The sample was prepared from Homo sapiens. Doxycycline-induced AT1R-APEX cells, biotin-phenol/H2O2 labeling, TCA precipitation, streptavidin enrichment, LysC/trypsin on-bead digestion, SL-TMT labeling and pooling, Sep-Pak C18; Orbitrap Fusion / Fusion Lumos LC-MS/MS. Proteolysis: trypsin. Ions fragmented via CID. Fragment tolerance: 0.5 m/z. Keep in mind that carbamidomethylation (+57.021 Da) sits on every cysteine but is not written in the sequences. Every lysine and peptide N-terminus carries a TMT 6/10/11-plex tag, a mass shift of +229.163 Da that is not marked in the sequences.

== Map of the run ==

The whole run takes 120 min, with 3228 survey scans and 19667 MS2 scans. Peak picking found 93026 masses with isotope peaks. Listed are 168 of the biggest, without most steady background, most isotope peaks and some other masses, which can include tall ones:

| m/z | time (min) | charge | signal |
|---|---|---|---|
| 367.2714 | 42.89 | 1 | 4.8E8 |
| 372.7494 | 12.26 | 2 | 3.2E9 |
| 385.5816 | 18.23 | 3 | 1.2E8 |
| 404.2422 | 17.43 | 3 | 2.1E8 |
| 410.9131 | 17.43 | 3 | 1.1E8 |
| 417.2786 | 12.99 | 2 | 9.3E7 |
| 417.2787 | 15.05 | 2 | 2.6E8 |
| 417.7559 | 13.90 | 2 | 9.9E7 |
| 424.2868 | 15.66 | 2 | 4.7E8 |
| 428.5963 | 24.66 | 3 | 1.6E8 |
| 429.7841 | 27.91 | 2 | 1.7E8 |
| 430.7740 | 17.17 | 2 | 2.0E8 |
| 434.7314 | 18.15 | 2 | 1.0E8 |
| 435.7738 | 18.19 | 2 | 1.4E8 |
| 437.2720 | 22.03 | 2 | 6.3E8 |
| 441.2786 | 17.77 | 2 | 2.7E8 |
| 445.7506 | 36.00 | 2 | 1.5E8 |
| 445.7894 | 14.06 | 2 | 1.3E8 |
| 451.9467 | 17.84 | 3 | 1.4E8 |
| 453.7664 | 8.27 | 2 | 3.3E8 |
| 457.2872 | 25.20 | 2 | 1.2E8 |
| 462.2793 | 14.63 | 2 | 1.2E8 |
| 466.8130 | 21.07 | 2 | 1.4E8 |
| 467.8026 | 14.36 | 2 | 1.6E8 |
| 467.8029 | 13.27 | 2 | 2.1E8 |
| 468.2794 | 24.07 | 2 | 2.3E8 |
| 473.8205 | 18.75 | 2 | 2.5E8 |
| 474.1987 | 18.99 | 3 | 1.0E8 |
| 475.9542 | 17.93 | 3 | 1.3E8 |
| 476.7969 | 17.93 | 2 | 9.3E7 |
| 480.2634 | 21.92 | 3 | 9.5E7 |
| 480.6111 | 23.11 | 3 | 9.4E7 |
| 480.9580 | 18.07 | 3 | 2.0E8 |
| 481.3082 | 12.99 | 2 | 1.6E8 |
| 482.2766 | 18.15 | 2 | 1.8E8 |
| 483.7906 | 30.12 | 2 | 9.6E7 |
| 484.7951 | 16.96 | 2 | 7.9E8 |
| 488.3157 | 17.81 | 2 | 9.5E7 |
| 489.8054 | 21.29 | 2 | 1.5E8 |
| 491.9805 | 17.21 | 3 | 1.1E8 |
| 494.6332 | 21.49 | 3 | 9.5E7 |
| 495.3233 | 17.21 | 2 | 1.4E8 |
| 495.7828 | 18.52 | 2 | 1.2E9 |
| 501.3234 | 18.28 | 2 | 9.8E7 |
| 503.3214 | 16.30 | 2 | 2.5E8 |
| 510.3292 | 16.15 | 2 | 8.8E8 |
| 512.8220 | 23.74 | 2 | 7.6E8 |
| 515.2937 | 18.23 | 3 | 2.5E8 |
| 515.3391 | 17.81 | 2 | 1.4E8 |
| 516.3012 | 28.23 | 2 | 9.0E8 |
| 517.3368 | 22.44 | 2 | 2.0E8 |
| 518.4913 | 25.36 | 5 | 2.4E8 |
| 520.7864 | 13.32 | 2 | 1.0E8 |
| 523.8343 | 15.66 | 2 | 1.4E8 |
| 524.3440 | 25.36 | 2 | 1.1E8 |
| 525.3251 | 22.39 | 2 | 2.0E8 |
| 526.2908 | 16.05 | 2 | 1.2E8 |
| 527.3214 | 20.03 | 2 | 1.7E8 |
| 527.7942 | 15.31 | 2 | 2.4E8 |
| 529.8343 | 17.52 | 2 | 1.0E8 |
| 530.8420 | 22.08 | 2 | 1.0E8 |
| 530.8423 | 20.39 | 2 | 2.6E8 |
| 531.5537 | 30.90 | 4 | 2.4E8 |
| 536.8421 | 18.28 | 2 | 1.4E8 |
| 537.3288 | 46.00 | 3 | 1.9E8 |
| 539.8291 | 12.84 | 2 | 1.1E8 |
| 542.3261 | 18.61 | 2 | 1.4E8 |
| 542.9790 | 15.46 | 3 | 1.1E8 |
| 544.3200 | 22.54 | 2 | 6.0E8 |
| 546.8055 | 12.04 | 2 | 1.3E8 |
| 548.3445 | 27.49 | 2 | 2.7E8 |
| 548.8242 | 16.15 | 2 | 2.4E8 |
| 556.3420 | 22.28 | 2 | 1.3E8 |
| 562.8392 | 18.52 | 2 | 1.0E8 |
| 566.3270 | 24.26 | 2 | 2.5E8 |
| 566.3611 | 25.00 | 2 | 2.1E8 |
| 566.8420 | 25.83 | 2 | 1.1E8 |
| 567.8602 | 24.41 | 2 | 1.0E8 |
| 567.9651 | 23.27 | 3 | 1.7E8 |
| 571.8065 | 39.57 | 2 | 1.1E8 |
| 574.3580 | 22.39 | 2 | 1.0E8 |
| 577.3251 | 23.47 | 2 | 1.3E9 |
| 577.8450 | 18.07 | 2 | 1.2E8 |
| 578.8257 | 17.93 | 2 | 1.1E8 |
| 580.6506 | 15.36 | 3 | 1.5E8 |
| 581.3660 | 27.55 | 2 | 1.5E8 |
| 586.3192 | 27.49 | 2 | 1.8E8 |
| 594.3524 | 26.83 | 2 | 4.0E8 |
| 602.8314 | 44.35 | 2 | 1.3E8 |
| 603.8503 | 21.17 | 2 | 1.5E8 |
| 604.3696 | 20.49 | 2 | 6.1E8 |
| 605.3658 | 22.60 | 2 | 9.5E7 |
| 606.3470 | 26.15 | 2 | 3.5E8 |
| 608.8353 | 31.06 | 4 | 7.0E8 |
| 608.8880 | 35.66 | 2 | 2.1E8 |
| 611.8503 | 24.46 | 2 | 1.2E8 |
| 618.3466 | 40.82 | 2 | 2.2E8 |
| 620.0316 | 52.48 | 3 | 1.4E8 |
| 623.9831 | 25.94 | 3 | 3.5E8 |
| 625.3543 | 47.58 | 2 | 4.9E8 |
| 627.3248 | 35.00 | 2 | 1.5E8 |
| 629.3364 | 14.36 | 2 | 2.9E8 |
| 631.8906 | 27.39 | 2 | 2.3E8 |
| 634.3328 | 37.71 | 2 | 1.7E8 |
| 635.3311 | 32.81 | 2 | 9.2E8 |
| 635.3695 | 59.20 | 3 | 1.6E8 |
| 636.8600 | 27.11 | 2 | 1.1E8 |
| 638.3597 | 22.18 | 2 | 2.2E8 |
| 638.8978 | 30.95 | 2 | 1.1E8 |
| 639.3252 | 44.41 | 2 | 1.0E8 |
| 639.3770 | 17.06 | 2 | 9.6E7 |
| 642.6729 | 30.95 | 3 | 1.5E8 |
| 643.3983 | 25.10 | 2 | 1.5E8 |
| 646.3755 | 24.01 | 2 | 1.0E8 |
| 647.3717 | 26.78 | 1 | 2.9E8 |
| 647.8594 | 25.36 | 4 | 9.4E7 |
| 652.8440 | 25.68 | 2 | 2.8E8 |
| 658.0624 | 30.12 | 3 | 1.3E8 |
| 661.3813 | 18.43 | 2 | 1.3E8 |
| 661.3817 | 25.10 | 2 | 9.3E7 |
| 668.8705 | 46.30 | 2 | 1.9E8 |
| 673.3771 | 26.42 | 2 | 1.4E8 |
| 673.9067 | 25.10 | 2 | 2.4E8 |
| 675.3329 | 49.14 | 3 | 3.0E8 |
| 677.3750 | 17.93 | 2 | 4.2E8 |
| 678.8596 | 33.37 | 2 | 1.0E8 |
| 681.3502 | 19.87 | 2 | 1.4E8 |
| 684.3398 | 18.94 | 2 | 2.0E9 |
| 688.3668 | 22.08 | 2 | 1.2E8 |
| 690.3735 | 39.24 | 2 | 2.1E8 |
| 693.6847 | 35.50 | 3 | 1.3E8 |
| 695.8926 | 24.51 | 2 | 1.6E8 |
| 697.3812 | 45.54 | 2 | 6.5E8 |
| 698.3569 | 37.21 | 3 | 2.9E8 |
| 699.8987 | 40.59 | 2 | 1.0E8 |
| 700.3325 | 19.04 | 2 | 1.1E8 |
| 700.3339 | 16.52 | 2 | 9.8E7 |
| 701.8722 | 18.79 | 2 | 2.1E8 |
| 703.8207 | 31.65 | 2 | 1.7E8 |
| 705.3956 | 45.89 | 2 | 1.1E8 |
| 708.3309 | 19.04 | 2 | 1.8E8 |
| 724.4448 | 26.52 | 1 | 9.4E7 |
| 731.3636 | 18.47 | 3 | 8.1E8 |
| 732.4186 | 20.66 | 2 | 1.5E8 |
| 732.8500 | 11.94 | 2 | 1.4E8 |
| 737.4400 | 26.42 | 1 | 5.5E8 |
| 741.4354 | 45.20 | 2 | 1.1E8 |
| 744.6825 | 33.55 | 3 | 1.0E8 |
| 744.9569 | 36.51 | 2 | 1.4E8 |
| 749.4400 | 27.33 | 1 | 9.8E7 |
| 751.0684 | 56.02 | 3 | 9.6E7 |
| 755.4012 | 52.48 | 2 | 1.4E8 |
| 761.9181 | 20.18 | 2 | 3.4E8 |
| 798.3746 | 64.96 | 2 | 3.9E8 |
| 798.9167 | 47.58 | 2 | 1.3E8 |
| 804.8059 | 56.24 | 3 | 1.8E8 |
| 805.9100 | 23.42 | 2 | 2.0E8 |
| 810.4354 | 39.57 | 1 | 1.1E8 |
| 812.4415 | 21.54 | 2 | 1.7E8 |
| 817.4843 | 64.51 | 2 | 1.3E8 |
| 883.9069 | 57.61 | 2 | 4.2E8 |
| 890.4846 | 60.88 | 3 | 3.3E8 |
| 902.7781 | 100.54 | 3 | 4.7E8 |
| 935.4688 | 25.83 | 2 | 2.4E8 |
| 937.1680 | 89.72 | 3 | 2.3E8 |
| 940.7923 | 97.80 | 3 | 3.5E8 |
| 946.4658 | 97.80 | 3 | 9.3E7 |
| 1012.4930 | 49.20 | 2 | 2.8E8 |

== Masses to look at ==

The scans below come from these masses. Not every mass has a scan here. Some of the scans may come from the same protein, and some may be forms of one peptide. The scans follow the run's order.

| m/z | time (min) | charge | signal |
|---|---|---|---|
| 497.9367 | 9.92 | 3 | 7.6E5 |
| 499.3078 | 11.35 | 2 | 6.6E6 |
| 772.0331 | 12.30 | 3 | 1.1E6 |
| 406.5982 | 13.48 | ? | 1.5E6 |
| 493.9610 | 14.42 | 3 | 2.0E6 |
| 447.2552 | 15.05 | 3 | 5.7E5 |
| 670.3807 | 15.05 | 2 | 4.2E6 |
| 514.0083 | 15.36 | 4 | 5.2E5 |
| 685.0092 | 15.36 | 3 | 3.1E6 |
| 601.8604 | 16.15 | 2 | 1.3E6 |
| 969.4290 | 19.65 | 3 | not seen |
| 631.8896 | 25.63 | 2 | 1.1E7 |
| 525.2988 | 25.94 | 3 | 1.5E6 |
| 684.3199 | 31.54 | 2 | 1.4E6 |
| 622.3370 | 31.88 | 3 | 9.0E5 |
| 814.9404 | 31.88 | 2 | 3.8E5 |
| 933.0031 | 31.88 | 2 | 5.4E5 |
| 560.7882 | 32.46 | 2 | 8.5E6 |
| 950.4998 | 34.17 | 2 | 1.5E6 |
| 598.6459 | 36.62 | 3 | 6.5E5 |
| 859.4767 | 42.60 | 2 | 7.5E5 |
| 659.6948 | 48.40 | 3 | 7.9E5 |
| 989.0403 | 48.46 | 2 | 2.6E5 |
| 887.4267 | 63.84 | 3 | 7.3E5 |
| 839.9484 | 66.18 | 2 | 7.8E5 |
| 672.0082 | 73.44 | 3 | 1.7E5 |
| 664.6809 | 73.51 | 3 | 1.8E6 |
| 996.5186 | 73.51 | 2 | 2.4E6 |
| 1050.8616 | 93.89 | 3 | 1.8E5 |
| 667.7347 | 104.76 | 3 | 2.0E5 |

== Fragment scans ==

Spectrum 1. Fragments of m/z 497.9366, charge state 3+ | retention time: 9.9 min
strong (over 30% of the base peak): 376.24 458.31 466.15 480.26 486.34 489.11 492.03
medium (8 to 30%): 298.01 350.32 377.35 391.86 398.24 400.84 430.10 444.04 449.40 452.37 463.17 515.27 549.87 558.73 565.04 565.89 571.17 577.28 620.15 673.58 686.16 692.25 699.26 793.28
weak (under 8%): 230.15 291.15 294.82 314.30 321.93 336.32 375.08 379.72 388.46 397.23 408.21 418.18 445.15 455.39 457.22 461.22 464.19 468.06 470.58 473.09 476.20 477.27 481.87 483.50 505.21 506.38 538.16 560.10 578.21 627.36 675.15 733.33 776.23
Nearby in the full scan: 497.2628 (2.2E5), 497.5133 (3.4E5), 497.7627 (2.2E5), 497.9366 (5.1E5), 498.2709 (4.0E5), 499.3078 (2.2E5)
Putative peptide: HGFQTDNSK
Certainty: high, 99%
Source protein: Tyrosine-protein phosphatase non-receptor type 13 (PTPN13, Q12923)
Fragment annotation: y1 (376.24) | y2 (463.17) | y3 (577.28) | y4 (692.25) | y5 (793.28) | y5++ (397.23) | y6++ (461.22) | b3 (571.17) | b4 (699.26) | b4++ (350.32) | b5++ (400.84) | b6++ (458.31) | b7++ (515.27) | b8++ (558.73) | b8-H2O++ (549.87) | parent-H2O+++ (492.03) | y1 M+1 (377.35) | y2 M+1 (464.19) | y3 M+1 (578.21)

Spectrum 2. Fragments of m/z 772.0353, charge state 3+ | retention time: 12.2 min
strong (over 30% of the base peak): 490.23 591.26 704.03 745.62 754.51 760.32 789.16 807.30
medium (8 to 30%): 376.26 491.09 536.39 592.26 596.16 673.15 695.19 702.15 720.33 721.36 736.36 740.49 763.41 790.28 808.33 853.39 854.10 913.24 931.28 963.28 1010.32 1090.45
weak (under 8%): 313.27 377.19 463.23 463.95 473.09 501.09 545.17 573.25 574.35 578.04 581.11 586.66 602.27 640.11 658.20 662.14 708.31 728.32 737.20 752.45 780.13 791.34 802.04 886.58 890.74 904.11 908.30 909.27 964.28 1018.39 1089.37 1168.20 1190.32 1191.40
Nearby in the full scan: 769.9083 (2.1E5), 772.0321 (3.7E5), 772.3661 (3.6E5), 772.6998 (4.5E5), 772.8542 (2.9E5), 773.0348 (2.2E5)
Putative peptide: EGGEAEESATDTTSETNK
Certainty: high, 99%
Source protein: Phosphoprotein associated with glycosphingolipid-enriched microdomains 1 (PAG1, Q9NWQ8)
Fragment annotation: y1 (376.26) | y2 (490.23) | y3 (591.26) | y4 (720.33) | y5 (807.30) | y6 (908.30) | b3 (473.09) | b4 (602.27) | b5 (673.15) | b7 (931.28) | b8 (1018.39) | b9 (1089.37) | b9++ (545.17) | b10 (1190.32) | b10++ (596.16) | b12++ (704.03) | b13++ (754.51) | y3-H2O (573.25) | b9-H2O++ (536.39) | b10-H2O++ (586.66) | b15-H2O++ (853.39) | b12-H2O++ or b12-NH3++ (695.19) | b7-H2O or b16++ (913.24) | y1 M+1 (377.19) | y2 M+1 (491.09) | y3 M+1 (592.26) | y4 M+1 (721.36) | y5 M+1 (808.33)

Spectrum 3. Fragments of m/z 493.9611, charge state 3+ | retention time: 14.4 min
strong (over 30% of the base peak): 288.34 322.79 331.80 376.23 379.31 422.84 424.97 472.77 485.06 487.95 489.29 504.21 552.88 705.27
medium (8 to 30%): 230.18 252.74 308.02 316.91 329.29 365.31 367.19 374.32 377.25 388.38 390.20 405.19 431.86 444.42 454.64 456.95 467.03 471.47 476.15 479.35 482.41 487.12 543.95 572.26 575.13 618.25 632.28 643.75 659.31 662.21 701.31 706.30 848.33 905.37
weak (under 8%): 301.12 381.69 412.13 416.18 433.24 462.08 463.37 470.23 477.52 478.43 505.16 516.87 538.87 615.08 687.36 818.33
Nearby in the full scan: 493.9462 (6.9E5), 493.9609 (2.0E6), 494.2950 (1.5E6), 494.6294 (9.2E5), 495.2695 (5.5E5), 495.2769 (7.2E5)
Putative peptide: HHASISELK
Certainty: high, 99%
Source protein: Protein 4.1 (EPB41, P11171)
Fragment annotation: y1 (376.23) | y2 (489.29) | y3 (618.25) | y4 (705.27) | y5 (818.33) | y6 (905.37) | b1 (367.19) | b2 (504.21) | b2++ (252.74) | b3 (575.13) | b4 (662.21) | b4++ (331.80) | b5++ (388.38) | b6++ (431.86) | b8++ (552.88) | y4-H2O (687.36) | b4-H2O++ (322.79) | b5-H2O++ (379.31) | b6-H2O++ (422.84) | b8-H2O++ (543.95) | a2 (476.15) | b3++ or b6+++ (288.34) | parent-H2O+++ (487.95) | y1 M+1 (377.25) | b2 M+1 (505.16) | y4 M+1 (706.30)

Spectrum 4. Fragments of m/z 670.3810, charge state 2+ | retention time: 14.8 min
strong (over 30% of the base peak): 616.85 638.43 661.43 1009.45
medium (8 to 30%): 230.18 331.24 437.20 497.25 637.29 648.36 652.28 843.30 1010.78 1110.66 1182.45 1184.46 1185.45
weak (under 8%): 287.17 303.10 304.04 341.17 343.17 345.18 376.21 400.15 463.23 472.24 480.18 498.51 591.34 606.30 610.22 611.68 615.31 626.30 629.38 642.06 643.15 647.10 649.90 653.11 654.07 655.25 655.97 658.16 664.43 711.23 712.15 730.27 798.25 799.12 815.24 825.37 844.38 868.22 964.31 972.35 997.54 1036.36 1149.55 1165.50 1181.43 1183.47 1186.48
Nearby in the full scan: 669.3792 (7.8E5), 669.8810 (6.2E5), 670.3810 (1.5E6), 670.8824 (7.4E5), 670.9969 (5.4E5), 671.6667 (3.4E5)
Putative peptide: TPNSTLPPAGR
Certainty: high, 99%
Source protein: Phosphoprotein associated with glycosphingolipid-enriched microdomains 1 (PAG1, Q9NWQ8)
Fragment annotation: y5 (497.25) | y6 (610.22) | y7 (711.23) | y8 (798.25) | y10 (1009.45) | b1 (331.24) | b4 (629.38) | b5 (730.27) | b6 (843.30) | b10 (1165.50) | y5-NH3 (480.18) | b5-H2O (712.15) | b6-H2O (825.37) | parent-H2O++ (661.43) | b6 M+1 (844.38)

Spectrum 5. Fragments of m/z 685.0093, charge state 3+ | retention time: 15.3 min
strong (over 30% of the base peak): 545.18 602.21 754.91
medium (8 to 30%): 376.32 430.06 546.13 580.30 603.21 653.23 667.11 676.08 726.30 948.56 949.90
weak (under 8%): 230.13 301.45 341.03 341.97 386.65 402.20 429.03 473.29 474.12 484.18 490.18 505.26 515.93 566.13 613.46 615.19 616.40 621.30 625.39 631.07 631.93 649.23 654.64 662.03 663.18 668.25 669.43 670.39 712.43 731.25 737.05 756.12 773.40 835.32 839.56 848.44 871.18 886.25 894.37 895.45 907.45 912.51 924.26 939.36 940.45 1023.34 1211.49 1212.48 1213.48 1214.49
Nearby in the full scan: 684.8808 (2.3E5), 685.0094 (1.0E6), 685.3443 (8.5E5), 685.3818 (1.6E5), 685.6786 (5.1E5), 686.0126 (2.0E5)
Putative peptide: AEDAREEEYEPEK
Certainty: high, 99%
Source protein: Microtubule-associated protein 1B (MAP1B, P46821)
Fragment annotation: y1 (376.32) | y2 (505.26) | y3 (602.21) | y4 (731.25) | y5 (894.37) | y6 (1023.34) | y10++ (754.91) | b2 (430.06) | b3 (545.18) | b4 (616.40) | b8++ (580.30) | b10++ (726.30) | a2 (402.20) | b9-NH3++ or b9-H2O++ (653.23) | b3 M+1 (546.13) | y3 M+1 (603.21) | y5 M+1 (895.45)

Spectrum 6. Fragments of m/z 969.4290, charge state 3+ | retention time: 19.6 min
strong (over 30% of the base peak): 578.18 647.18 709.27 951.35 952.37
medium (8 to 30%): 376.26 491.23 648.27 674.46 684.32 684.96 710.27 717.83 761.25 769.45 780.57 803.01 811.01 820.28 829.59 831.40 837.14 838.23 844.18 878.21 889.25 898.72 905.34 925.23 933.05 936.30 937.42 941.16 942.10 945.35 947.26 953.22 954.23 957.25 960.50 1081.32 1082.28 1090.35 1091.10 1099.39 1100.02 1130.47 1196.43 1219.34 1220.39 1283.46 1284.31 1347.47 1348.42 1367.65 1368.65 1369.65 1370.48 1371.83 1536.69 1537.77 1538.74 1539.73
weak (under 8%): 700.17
Putative peptide: DSSQPSCVEQSTSSDENEMSDK as its M+1 isotope
Certainty: fairly high, 95%
Source protein: Tyrosine-protein phosphatase non-receptor type 13 (PTPN13, Q12923)
Fragment annotation: y1 (376.26) | y2 (491.23) | y3 (578.18) | y4 (709.27) | y5 (838.23) | y6 (952.37) | y8 (1196.43) | y9 (1283.46) | y10 (1370.48) | b4 (647.18) | b6 (831.40) | b9 (1219.34) | b10 (1347.47) | b11++ (717.83) | b18++ (1099.39) | y5-H2O (820.28) | b13-H2O++ (803.01) | y7 or y17++ (1081.32) | b4 M+1 (648.27) | y4 M+1 (710.27) | y6 M+1 (953.22) | b10 M+1 (1348.42)

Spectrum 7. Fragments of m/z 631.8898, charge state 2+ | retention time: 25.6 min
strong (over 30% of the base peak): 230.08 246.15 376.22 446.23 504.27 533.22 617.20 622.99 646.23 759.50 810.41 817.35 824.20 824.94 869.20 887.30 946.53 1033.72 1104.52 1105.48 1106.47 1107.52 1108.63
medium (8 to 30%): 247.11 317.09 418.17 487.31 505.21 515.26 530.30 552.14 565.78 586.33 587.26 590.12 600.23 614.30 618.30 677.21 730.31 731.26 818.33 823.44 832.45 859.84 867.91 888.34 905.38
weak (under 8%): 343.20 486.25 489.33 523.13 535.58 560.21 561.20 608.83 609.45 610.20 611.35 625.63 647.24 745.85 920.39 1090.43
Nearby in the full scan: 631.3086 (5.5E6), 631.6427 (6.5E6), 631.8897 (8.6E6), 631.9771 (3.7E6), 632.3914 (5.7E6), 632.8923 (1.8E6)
Putative peptide: SESLIQK
Certainty: high, 99%
Source protein: Tyrosine-protein phosphatase non-receptor type 13 (PTPN13, Q12923)
Fragment annotation: y1 (376.22) | y2 (504.27) | y3 (617.20) | y4 (730.31) | y5 (817.35) | y6 (946.53) | b1 (317.09) | b2 (446.23) | b3 (533.22) | b4 (646.23) | b5 (759.50) | b6 (887.30) | y2-H2O (486.25) | y2-NH3 (487.31) | y3-NH3 (600.23) | b3-H2O (515.26) | a2 (418.17) | parent-H2O++ (622.99) | y3 M+1 (618.30) | b4 M+1 (647.24) | y4 M+1 (731.26) | y5 M+1 (818.33) | b6 M+1 (888.34)

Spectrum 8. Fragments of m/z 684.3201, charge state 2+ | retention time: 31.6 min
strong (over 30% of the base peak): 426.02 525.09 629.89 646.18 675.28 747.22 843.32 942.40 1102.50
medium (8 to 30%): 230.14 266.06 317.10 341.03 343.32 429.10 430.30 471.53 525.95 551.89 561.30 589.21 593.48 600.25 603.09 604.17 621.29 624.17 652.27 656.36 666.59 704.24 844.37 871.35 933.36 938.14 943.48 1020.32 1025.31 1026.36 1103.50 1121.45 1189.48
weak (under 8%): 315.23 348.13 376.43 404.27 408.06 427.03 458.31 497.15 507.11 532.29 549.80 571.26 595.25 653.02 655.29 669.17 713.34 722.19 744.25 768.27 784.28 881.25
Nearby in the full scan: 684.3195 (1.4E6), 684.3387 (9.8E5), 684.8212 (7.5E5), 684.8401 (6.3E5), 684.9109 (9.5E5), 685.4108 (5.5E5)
Putative peptide: ISGPCVVCSC
Certainty: high, 99%
Source protein: Phospholipid scramblase 1 (PLSCR1, O15162)
Fragment annotation: y2 (266.06) | y3 (426.02) | y4 (525.09) | y5 (624.17) | y6 (784.28) | y7 (881.25) | y8 (938.14) | y9 (1025.31) | b1 (343.32) | b5 (744.25) | b6 (843.32) | b7 (942.40) | b8 (1102.50) | b9 (1189.48) | y3-H2O (408.06) | y4-H2O (507.11) | a1 (315.23) | parent-H2O++ (675.28) | y3 M+1 (427.03) | y4 M+1 (525.95) | b6 M+1 (844.37) | b7 M+1 (943.48) | y9 M+1 (1026.36) | b8 M+1 (1103.50)

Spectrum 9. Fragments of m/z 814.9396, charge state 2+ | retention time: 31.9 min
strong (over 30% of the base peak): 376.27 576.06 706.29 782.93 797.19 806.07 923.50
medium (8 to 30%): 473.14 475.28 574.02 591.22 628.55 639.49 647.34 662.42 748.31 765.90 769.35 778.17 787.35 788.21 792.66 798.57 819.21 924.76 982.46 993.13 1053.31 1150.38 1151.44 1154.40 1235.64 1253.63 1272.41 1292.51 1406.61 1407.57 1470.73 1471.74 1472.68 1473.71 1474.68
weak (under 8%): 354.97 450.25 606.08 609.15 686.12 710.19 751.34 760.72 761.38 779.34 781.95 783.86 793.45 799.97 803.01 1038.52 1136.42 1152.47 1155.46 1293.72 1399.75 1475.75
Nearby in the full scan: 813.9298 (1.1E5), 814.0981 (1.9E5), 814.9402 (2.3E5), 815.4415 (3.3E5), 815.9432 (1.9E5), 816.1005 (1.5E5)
Putative peptide: SCNDLYATVK
Certainty: high, 99%
Source protein: Phosphoprotein associated with glycosphingolipid-enriched microdomains 1 (PAG1, Q9NWQ8)
Fragment annotation: y1 (376.27) | y2 (475.28) | y3 (576.06) | y4 (647.34) | y6 (923.50) | y7 (1038.52) | b3 (591.22) | b4 (706.29) | b5 (819.21) | b6 (982.46) | b7 (1053.31) | b8 (1154.40) | b9 (1253.63) | b3-NH3 (574.02) | b8-H2O (1136.42) | b9-H2O (1235.64) | parent-H2O++ (806.07) | b8 M+1 (1155.46)

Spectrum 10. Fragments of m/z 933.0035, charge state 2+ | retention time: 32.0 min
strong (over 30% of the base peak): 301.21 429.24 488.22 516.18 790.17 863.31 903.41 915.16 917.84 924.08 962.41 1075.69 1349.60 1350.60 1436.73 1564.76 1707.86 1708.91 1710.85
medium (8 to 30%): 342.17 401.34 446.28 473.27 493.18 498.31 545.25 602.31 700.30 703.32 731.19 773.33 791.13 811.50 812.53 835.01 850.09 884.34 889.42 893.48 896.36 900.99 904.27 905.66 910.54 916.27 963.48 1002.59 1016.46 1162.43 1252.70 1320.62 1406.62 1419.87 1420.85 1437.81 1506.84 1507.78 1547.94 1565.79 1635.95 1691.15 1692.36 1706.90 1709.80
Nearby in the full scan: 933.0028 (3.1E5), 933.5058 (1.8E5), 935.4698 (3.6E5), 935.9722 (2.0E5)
Putative peptide: AQSPSYVISTGVSPSR
Certainty: high, 99%
Source protein: Plakophilin-4 (PKP4, Q99569)
Fragment annotation: y4 (446.28) | y5 (545.25) | y6 (602.31) | y7 (703.32) | y8 (790.17) | y9 (903.41) | y10 (1002.59) | y12 (1252.70) | y13 (1349.60) | y14 (1436.73) | y15 (1564.76) | b1 (301.21) | b2 (429.24) | b3 (516.18) | b5 (700.30) | b6 (863.31) | b7 (962.41) | b8 (1075.69) | b9 (1162.43) | b11 (1320.62) | b12 (1419.87) | b13 (1506.84) | y3-NH3 (342.17) | y8-NH3 (773.33) | b3-H2O (498.31) | a2 (401.34) | a3 (488.22) | parent-H2O++ (924.08) | y8 M+1 (791.13) | y9 M+1 (904.27) | b7 M+1 (963.48) | y13 M+1 (1350.60) | b12 M+1 (1420.85) | y14 M+1 (1437.81) | b13 M+1 (1507.78) | y15 M+1 (1565.79)

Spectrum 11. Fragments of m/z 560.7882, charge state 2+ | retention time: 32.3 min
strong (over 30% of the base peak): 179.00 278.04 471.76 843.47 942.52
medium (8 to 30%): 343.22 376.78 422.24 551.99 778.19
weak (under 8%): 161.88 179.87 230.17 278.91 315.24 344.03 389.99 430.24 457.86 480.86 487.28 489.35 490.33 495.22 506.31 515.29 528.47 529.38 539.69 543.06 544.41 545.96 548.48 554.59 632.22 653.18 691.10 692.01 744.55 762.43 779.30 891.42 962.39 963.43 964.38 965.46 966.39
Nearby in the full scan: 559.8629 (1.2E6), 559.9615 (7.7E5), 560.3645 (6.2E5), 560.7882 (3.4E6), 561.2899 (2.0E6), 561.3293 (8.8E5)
Relative to scan 8, this peptide measures about 247.06 Da lighter. Shared peaks include that scan's b1, b6 and b7. Shifted by that mass: scan 8's y3 to 179.00 (y1 here), y4 to 278.04 (y2 here), y9 to 778.19 (y7 here).
Putative peptide: ISGPCVVC
Certainty: high, 99%
Source protein: Phospholipid scramblase 1 (PLSCR1, O15162)
Fragment annotation: y1 (179.00) | y2 (278.04) | y7 (778.19) | b1 (343.22) | b2 (430.24) | b6 (843.47) | b7 (942.52) | parent-H2O++ (551.99) | y7 M+1 (779.30)

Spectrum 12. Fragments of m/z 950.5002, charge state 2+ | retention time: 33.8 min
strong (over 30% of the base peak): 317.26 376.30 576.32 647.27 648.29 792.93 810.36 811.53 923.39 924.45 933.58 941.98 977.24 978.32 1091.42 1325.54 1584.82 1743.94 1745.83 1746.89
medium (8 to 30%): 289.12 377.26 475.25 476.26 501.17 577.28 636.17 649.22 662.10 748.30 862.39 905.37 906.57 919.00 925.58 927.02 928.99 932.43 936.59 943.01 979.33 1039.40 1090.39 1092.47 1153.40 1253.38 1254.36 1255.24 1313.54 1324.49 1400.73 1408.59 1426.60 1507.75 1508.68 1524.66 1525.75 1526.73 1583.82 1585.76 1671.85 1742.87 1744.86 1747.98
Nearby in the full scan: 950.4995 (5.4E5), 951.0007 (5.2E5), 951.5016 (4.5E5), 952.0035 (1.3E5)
Against scan 9, this peptide measures about 271.12 Da heavier. Recurring here: that scan's y1, y2, y3, y4 and y6. Moved by the same mass: that scan's b3 to 862.39 (b6 here), b4 to 977.24 (b7 here), b5 to 1090.39 (b8 here), b6 to 1253.38 (b9 here), b7 to 1324.49 (b10 here).
Putative peptide: SPSSCNDLYATVK
Certainty: high, 99%
Source protein: Phosphoprotein associated with glycosphingolipid-enriched microdomains 1 (PAG1, Q9NWQ8)
Fragment annotation: y1 (376.30) | y2 (475.25) | y3 (576.32) | y4 (647.27) | y5 (810.36) | y6 (923.39) | y12 (1583.82) | b1 (317.26) | b3 (501.17) | b5 (748.30) | b6 (862.39) | b7 (977.24) | b8 (1090.39) | b9 (1253.38) | b10 (1324.49) | b12 (1524.66) | y6-H2O (905.37) | b11-NH3 (1408.59) | a1 (289.12) | y1 M+1 (377.26) | y3 M+1 (577.28)

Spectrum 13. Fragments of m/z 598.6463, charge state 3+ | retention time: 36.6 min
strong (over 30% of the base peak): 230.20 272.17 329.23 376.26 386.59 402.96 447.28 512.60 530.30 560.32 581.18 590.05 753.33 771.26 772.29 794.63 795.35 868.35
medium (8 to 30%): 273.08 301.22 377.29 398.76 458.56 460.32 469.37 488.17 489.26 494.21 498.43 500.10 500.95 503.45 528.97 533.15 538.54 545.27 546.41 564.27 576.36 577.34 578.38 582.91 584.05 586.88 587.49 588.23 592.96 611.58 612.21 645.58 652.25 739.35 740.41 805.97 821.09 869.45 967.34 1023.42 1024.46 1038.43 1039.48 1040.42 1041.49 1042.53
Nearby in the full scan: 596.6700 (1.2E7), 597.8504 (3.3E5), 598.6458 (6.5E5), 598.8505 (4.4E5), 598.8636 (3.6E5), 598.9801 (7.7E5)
Putative peptide: TSLGSGFGSPSVTDPR
Certainty: low, 60%
Source protein: Plakophilin-4 (PKP4, Q99569), if the peptide is right
Fragment annotation: y2 (272.17) | y4 (488.17) | y5 (587.49) | y7 (771.26) | y9++ (458.56) | y11++ (560.32) | b4 (588.23) | b9 (1023.42) | b9++ (512.60) | b9-H2O++ or a3 (503.45) | parent-H2O+++ (592.96)

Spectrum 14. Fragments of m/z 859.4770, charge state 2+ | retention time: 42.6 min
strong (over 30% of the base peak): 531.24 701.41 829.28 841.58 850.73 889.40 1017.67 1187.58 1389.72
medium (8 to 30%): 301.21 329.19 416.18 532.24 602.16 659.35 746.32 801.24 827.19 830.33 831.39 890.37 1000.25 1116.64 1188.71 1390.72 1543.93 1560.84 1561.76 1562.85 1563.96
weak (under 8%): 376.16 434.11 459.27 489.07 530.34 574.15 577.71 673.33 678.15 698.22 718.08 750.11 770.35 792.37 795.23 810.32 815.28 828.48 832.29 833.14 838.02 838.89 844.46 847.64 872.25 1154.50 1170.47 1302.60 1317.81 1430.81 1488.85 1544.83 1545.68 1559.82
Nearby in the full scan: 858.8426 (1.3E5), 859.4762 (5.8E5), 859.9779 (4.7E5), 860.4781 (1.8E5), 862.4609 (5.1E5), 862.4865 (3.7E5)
Putative peptide: VSDAVQPNNYLIR
Certainty: high, 99%
Source protein: Plakophilin-4 (PKP4, Q99569)
Fragment annotation: y5 (678.15) | y6 (792.37) | y7 (889.40) | y8 (1017.67) | y9 (1116.64) | y10 (1187.58) | y11 (1302.60) | y12 (1389.72) | b1 (329.19) | b2 (416.18) | b3 (531.24) | b4 (602.16) | b5 (701.41) | b6 (829.28) | b9 (1154.50) | b10 (1317.81) | b11 (1430.81) | b12 (1543.93) | y10-NH3 (1170.47) | a1 (301.21) | a4 (574.15) | a5 (673.33) | parent-H2O++ (850.73) | b3 M+1 (532.24) | b6 M+1 (830.33) | y7 M+1 (890.37) | y10 M+1 (1188.71) | y12 M+1 (1390.72) | b12 M+1 (1544.83)

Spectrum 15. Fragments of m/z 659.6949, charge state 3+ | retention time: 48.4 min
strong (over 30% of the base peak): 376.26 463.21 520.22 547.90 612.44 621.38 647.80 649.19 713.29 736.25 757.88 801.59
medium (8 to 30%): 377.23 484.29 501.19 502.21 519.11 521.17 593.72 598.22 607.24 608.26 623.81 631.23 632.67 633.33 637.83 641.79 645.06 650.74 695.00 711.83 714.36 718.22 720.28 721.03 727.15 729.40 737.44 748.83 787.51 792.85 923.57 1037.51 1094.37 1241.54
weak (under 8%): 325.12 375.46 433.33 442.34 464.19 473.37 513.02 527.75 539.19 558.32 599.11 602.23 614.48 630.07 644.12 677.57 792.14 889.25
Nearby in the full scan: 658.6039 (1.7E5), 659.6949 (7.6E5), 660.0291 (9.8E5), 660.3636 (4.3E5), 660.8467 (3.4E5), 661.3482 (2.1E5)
Putative peptide: PADVTPLNGFSEGSK
Certainty: high, 99%
Source protein: Microtubule-associated protein 1B (MAP1B, P46821)
Fragment annotation: y1 (376.26) | y2 (463.21) | y3 (520.22) | y4 (649.19) | y4++ (325.12) | y5 (736.25) | y6++ (442.34) | y8++ (527.75) | y10++ (632.67) | b3 (513.02) | b5 (713.29) | b7 (923.57) | b8 (1037.51) | b9 (1094.37) | b9++ (547.90) | b10 (1241.54) | b10++ (621.38) | b12++ (729.40) | b13++ (757.88) | b14++ (801.59) | y3-H2O (502.21) | y4-H2O (631.23) | y5-H2O (718.22) | y10-H2O++ (623.81) | b12-H2O++ (720.28) | b13-H2O++ (748.83) | b4 or b10-H2O++ (612.44) | y1 M+1 (377.23) | y2 M+1 (464.19) | y3 M+1 (521.17) | b5 M+1 (714.36) | y5 M+1 (737.44)

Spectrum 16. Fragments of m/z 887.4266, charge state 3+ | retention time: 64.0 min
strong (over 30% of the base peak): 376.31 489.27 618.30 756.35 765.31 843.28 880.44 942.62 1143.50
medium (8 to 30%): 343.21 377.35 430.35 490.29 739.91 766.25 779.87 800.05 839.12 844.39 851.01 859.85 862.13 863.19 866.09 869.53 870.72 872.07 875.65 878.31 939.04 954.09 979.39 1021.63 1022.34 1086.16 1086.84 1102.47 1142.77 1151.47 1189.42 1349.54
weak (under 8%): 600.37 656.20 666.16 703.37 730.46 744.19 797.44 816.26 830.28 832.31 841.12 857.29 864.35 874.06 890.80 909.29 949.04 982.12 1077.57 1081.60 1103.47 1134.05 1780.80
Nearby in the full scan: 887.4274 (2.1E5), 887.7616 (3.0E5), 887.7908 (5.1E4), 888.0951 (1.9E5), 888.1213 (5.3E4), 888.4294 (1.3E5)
Compared with scan 8, the neutral mass is about 1292.63 Da heavier. The peaks in common include that scan's b1, b5, b6, b7, b8 and b9.
Putative peptide: ISGPCVVCSCCGDVDFEIK
Certainty: high, 99%
Source protein: Phospholipid scramblase 1 (PLSCR1, O15162)
Fragment annotation: y1 (376.31) | y2 (489.27) | y3 (618.30) | y4 (765.31) | y5 (880.44) | y6 (979.39) | y8 (1151.47) | y9++ (656.20) | y11++ (779.87) | y12++ (859.85) | y13++ (909.29) | b1 (343.21) | b2 (430.35) | b5 (744.19) | b6 (843.28) | b7 (942.62) | b8 (1102.47) | b9 (1189.42) | b10 (1349.54) | b14 (1780.80) | b14++ (890.80) | b16++ (1022.34) | b17++ (1086.84) | b18++ (1143.50) | y3-H2O (600.37) | y12-H2O++ (851.01) | b10-H2O++ (666.16) | b13-H2O++ (832.31) | b18-H2O++ (1134.05) | y1 M+1 (377.35) | y2 M+1 (490.29) | y4 M+1 (766.25) | b6 M+1 (844.39) | b8 M+1 (1103.47)

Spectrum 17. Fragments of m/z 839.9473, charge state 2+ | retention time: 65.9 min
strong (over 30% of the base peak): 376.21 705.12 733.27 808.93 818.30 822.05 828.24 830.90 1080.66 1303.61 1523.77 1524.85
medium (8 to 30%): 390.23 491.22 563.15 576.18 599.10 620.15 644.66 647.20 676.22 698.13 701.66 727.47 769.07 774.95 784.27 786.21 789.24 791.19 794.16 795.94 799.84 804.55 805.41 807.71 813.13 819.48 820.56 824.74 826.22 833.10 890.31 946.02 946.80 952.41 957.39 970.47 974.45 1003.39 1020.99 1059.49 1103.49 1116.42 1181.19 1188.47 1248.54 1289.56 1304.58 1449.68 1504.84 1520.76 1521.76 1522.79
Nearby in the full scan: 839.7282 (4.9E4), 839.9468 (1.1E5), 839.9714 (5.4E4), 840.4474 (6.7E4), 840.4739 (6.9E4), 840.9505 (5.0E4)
Putative peptide: CWEQLLEDK
Certainty: high, 99%
Source protein: tRNA (34-2'-O)-methyltransferase regulator WDR6 (WDR6, Q9NNW5)
Fragment annotation: y1 (376.21) | y2 (491.22) | y3 (620.15) | y4 (733.27) | y6 (974.45) | y7 (1103.49) | y8 (1289.56) | b1 (390.23) | b2 (576.18) | b3 (705.12) | b6 (1059.49) | b7 (1188.47) | b8 (1303.61) | y6-NH3 (957.39) | parent-H2O++ (830.90) | b8 M+1 (1304.58)

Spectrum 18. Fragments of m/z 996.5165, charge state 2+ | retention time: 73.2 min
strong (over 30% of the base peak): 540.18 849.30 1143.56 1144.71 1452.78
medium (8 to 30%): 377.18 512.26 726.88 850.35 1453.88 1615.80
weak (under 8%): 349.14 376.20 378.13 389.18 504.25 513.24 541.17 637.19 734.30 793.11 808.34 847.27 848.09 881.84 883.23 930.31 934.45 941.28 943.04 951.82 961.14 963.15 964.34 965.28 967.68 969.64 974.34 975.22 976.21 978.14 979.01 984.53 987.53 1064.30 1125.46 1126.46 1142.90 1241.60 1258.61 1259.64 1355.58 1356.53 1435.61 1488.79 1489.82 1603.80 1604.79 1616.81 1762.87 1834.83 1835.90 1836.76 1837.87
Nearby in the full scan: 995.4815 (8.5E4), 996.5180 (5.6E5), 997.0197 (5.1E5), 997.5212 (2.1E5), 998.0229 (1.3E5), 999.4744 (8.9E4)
Putative peptide: FYPPDPAQLTEDITR
Certainty: high, 99%
Source protein: Protein 4.1 (EPB41, P11171) (or a close relative)
Fragment annotation: y3 (389.18) | y4 (504.25) | y7 (847.27) | y10 (1143.56) | y12 (1355.58) | y13 (1452.78) | y13++ (726.88) | y14 (1615.80) | b1 (377.18) | b2 (540.18) | b3 (637.19) | b5 (849.30) | b12 (1603.80) | a1 (349.14) | a2 (512.26) | parent-H2O++ (987.53) | b1 M+1 (378.13) | b2 M+1 (541.17) | b5 M+1 (850.35) | y10 M+1 (1144.71) | y12 M+1 (1356.53) | y13 M+1 (1453.88) | b12 M+1 (1604.79) | y14 M+1 (1616.81)

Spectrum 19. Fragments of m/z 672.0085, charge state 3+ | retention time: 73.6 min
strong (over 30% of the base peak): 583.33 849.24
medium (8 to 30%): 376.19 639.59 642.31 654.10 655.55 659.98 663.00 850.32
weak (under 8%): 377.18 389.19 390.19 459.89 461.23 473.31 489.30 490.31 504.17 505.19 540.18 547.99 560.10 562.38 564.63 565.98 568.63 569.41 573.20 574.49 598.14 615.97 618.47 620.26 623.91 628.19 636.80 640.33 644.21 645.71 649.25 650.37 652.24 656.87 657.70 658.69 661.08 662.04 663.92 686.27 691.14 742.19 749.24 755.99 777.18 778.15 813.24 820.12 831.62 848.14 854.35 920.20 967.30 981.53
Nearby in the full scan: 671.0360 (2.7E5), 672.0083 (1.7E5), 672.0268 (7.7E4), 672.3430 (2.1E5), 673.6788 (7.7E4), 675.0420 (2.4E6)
Relative to scan 18, the neutral mass is about 21.99 Da heavier. Shared peaks include scan 18's b2, b5, y3 and y4.
Putative peptide: FYPPDPAQLTEDITR + a sodium ion in place of a proton (+21.982 Da) (site open)
Certainty: fairly high, 90%
Source protein: Protein 4.1 (EPB41, P11171) (or a close relative)
Fragment annotation: y3 (389.19) | y4 (504.17) | y5 (655.55) | y10++ (583.33) | b2 (540.18) | b5 (849.24) | y3 M+1 (390.19) | b5 M+1 (850.32)

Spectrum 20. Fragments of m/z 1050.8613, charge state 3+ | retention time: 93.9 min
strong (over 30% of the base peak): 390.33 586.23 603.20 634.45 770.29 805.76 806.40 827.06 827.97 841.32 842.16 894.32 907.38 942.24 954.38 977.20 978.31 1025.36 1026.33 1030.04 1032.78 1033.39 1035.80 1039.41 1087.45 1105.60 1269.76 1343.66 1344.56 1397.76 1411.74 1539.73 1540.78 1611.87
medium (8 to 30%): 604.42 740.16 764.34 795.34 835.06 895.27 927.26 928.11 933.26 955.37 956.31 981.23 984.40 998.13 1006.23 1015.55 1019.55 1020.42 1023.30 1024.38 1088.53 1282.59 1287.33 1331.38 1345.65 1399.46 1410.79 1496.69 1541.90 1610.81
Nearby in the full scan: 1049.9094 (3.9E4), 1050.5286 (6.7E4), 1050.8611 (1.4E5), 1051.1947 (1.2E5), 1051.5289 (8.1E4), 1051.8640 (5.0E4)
Putative peptide: YMSLAVCELDQPGLGPLVAAACSDGAVR as its M+1 isotope
Certainty: fairly high, 90%
Source protein: tRNA (34-2'-O)-methyltransferase regulator WDR6 (WDR6, Q9NNW5)
Fragment annotation: y7 (764.34) | y10 (977.20) | y14 (1343.66) | y17 (1610.81) | y17++ (806.40) | y19++ (927.26) | y20++ (984.40) | b5 (795.34) | b6 (894.32) | b10 (1411.74) | b11 (1539.73) | b16++ (981.23) | b18++ (1087.45) | y16-NH3 (1496.69) | b6 M+1 (895.27) | y10 M+1 (978.31) | y14 M+1 (1344.56)

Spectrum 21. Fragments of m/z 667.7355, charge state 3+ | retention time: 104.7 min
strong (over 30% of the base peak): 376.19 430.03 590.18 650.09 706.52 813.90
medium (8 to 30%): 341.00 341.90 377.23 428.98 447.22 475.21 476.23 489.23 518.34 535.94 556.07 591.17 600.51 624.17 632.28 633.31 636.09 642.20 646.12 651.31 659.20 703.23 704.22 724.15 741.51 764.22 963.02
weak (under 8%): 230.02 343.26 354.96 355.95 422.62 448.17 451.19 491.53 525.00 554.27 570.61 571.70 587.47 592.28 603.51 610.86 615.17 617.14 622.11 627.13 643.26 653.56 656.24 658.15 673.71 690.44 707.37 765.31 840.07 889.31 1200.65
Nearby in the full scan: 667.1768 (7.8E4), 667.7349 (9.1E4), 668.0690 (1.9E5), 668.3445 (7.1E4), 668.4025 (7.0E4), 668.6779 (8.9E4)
Putative peptide: ILGLDSLEEVLDVK
Certainty: high, 99%
Source protein: DEP domain-containing protein 1B (DEPDC1B, Q8WUY9)
Fragment annotation: y1 (376.19) | y2 (475.21) | y3 (590.18) | y4 (703.23) | y8++ (587.47) | b1 (343.26) | b5 (741.51) | b8++ (535.94) | b9++ (600.51) | b10++ (650.09) | b11++ (706.52) | b13++ (813.90) | b12++ or y12-H2O++ (764.22) | y1 M+1 (377.23) | y2 M+1 (476.23) | y3 M+1 (591.17)

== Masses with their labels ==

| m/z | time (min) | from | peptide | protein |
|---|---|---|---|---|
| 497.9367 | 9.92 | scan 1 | HGFQTDNSK | PTPN13 |
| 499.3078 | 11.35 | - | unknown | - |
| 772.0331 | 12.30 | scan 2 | EGGEAEESATDTTSETNK | PAG1 |
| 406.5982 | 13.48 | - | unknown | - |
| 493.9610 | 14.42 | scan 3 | HHASISELK | EPB41 |
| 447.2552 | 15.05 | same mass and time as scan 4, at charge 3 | TPNSTLPPAGR | PAG1 |
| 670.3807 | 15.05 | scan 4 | TPNSTLPPAGR | PAG1 |
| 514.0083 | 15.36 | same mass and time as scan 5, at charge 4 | AEDAREEEYEPEK | MAP1B |
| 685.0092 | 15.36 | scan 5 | AEDAREEEYEPEK | MAP1B |
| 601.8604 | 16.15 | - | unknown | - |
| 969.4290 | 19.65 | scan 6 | DSSQPSCVEQSTSSDENEMSDK as its M+1 isotope | PTPN13 |
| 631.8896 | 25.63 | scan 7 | SESLIQK | PTPN13 |
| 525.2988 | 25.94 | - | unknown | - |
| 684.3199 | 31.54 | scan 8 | ISGPCVVCSC | PLSCR1 |
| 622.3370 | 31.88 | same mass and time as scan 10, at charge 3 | AQSPSYVISTGVSPSR | PKP4 |
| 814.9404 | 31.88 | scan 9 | SCNDLYATVK | PAG1 |
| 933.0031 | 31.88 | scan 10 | AQSPSYVISTGVSPSR | PKP4 |
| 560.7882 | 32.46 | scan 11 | ISGPCVVC | PLSCR1 |
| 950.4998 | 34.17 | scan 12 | SPSSCNDLYATVK | PAG1 |
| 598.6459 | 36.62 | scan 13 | TSLGSGFGSPSVTDPR (uncertain) | PKP4, if the peptide is right |
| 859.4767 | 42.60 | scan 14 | VSDAVQPNNYLIR | PKP4 |
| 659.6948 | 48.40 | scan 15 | PADVTPLNGFSEGSK | MAP1B |
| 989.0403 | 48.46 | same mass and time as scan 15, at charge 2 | PADVTPLNGFSEGSK | MAP1B |
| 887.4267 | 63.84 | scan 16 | ISGPCVVCSCCGDVDFEIK | PLSCR1 |
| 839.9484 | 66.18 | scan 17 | CWEQLLEDK | WDR6 |
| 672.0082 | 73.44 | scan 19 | FYPPDPAQLTEDITR with a sodium ion in place of a proton (+21.982 Da); the site is not settled | EPB41 (or a close relative) |
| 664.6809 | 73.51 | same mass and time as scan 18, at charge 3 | FYPPDPAQLTEDITR | EPB41 (or a close relative) |
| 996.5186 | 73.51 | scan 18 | FYPPDPAQLTEDITR | EPB41 (or a close relative) |
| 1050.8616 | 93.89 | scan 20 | YMSLAVCELDQPGLGPLVAAACSDGAVR as its M+1 isotope | WDR6 |
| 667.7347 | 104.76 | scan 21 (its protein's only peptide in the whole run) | ILGLDSLEEVLDVK | DEPDC1B (rests on one peptide) |

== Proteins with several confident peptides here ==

- Scans 1, 6 and 7: 3 peptides of Tyrosine-protein phosphatase non-receptor type 13 (PTPN13, Q12923). These scans cover residues 844-852, 1617-1638 and 2132-2138 of its 2485 residues.
- Scans 2, 4, 9 and 12: 4 peptides of Phosphoprotein associated with glycosphingolipid-enriched microdomains 1 (PAG1, Q9NWQ8). These scans cover residues 275-292, 351-363 and 368-378 of its 432 residues.
- Scans 3, 18 and 19: 2 peptides of Protein 4.1 (EPB41, P11171). These scans cover residues 288-302 and 681-689 of its 864 residues. 1 of the peptides could also come from a close relative.
- Scans 5 and 15: 2 peptides of Microtubule-associated protein 1B (MAP1B, P46821). These scans cover residues 1026-1038 and 1177-1191 of its 2468 residues.
- Scans 8, 11 and 16: 3 peptides of Phospholipid scramblase 1 (PLSCR1, O15162). These scans cover residues 230-248 of its 318 residues.
- Scans 10 and 14: 2 peptides of Plakophilin-4 (PKP4, Q99569). These scans cover residues 105-117 and 219-234 of its 1192 residues. Scan 13 may belong here too.
- Scans 17 and 20: 2 peptides of tRNA (34-2'-O)-methyltransferase regulator WDR6 (WDR6, Q9NNW5). These scans cover residues 380-388 and 862-889 of its 1121 residues.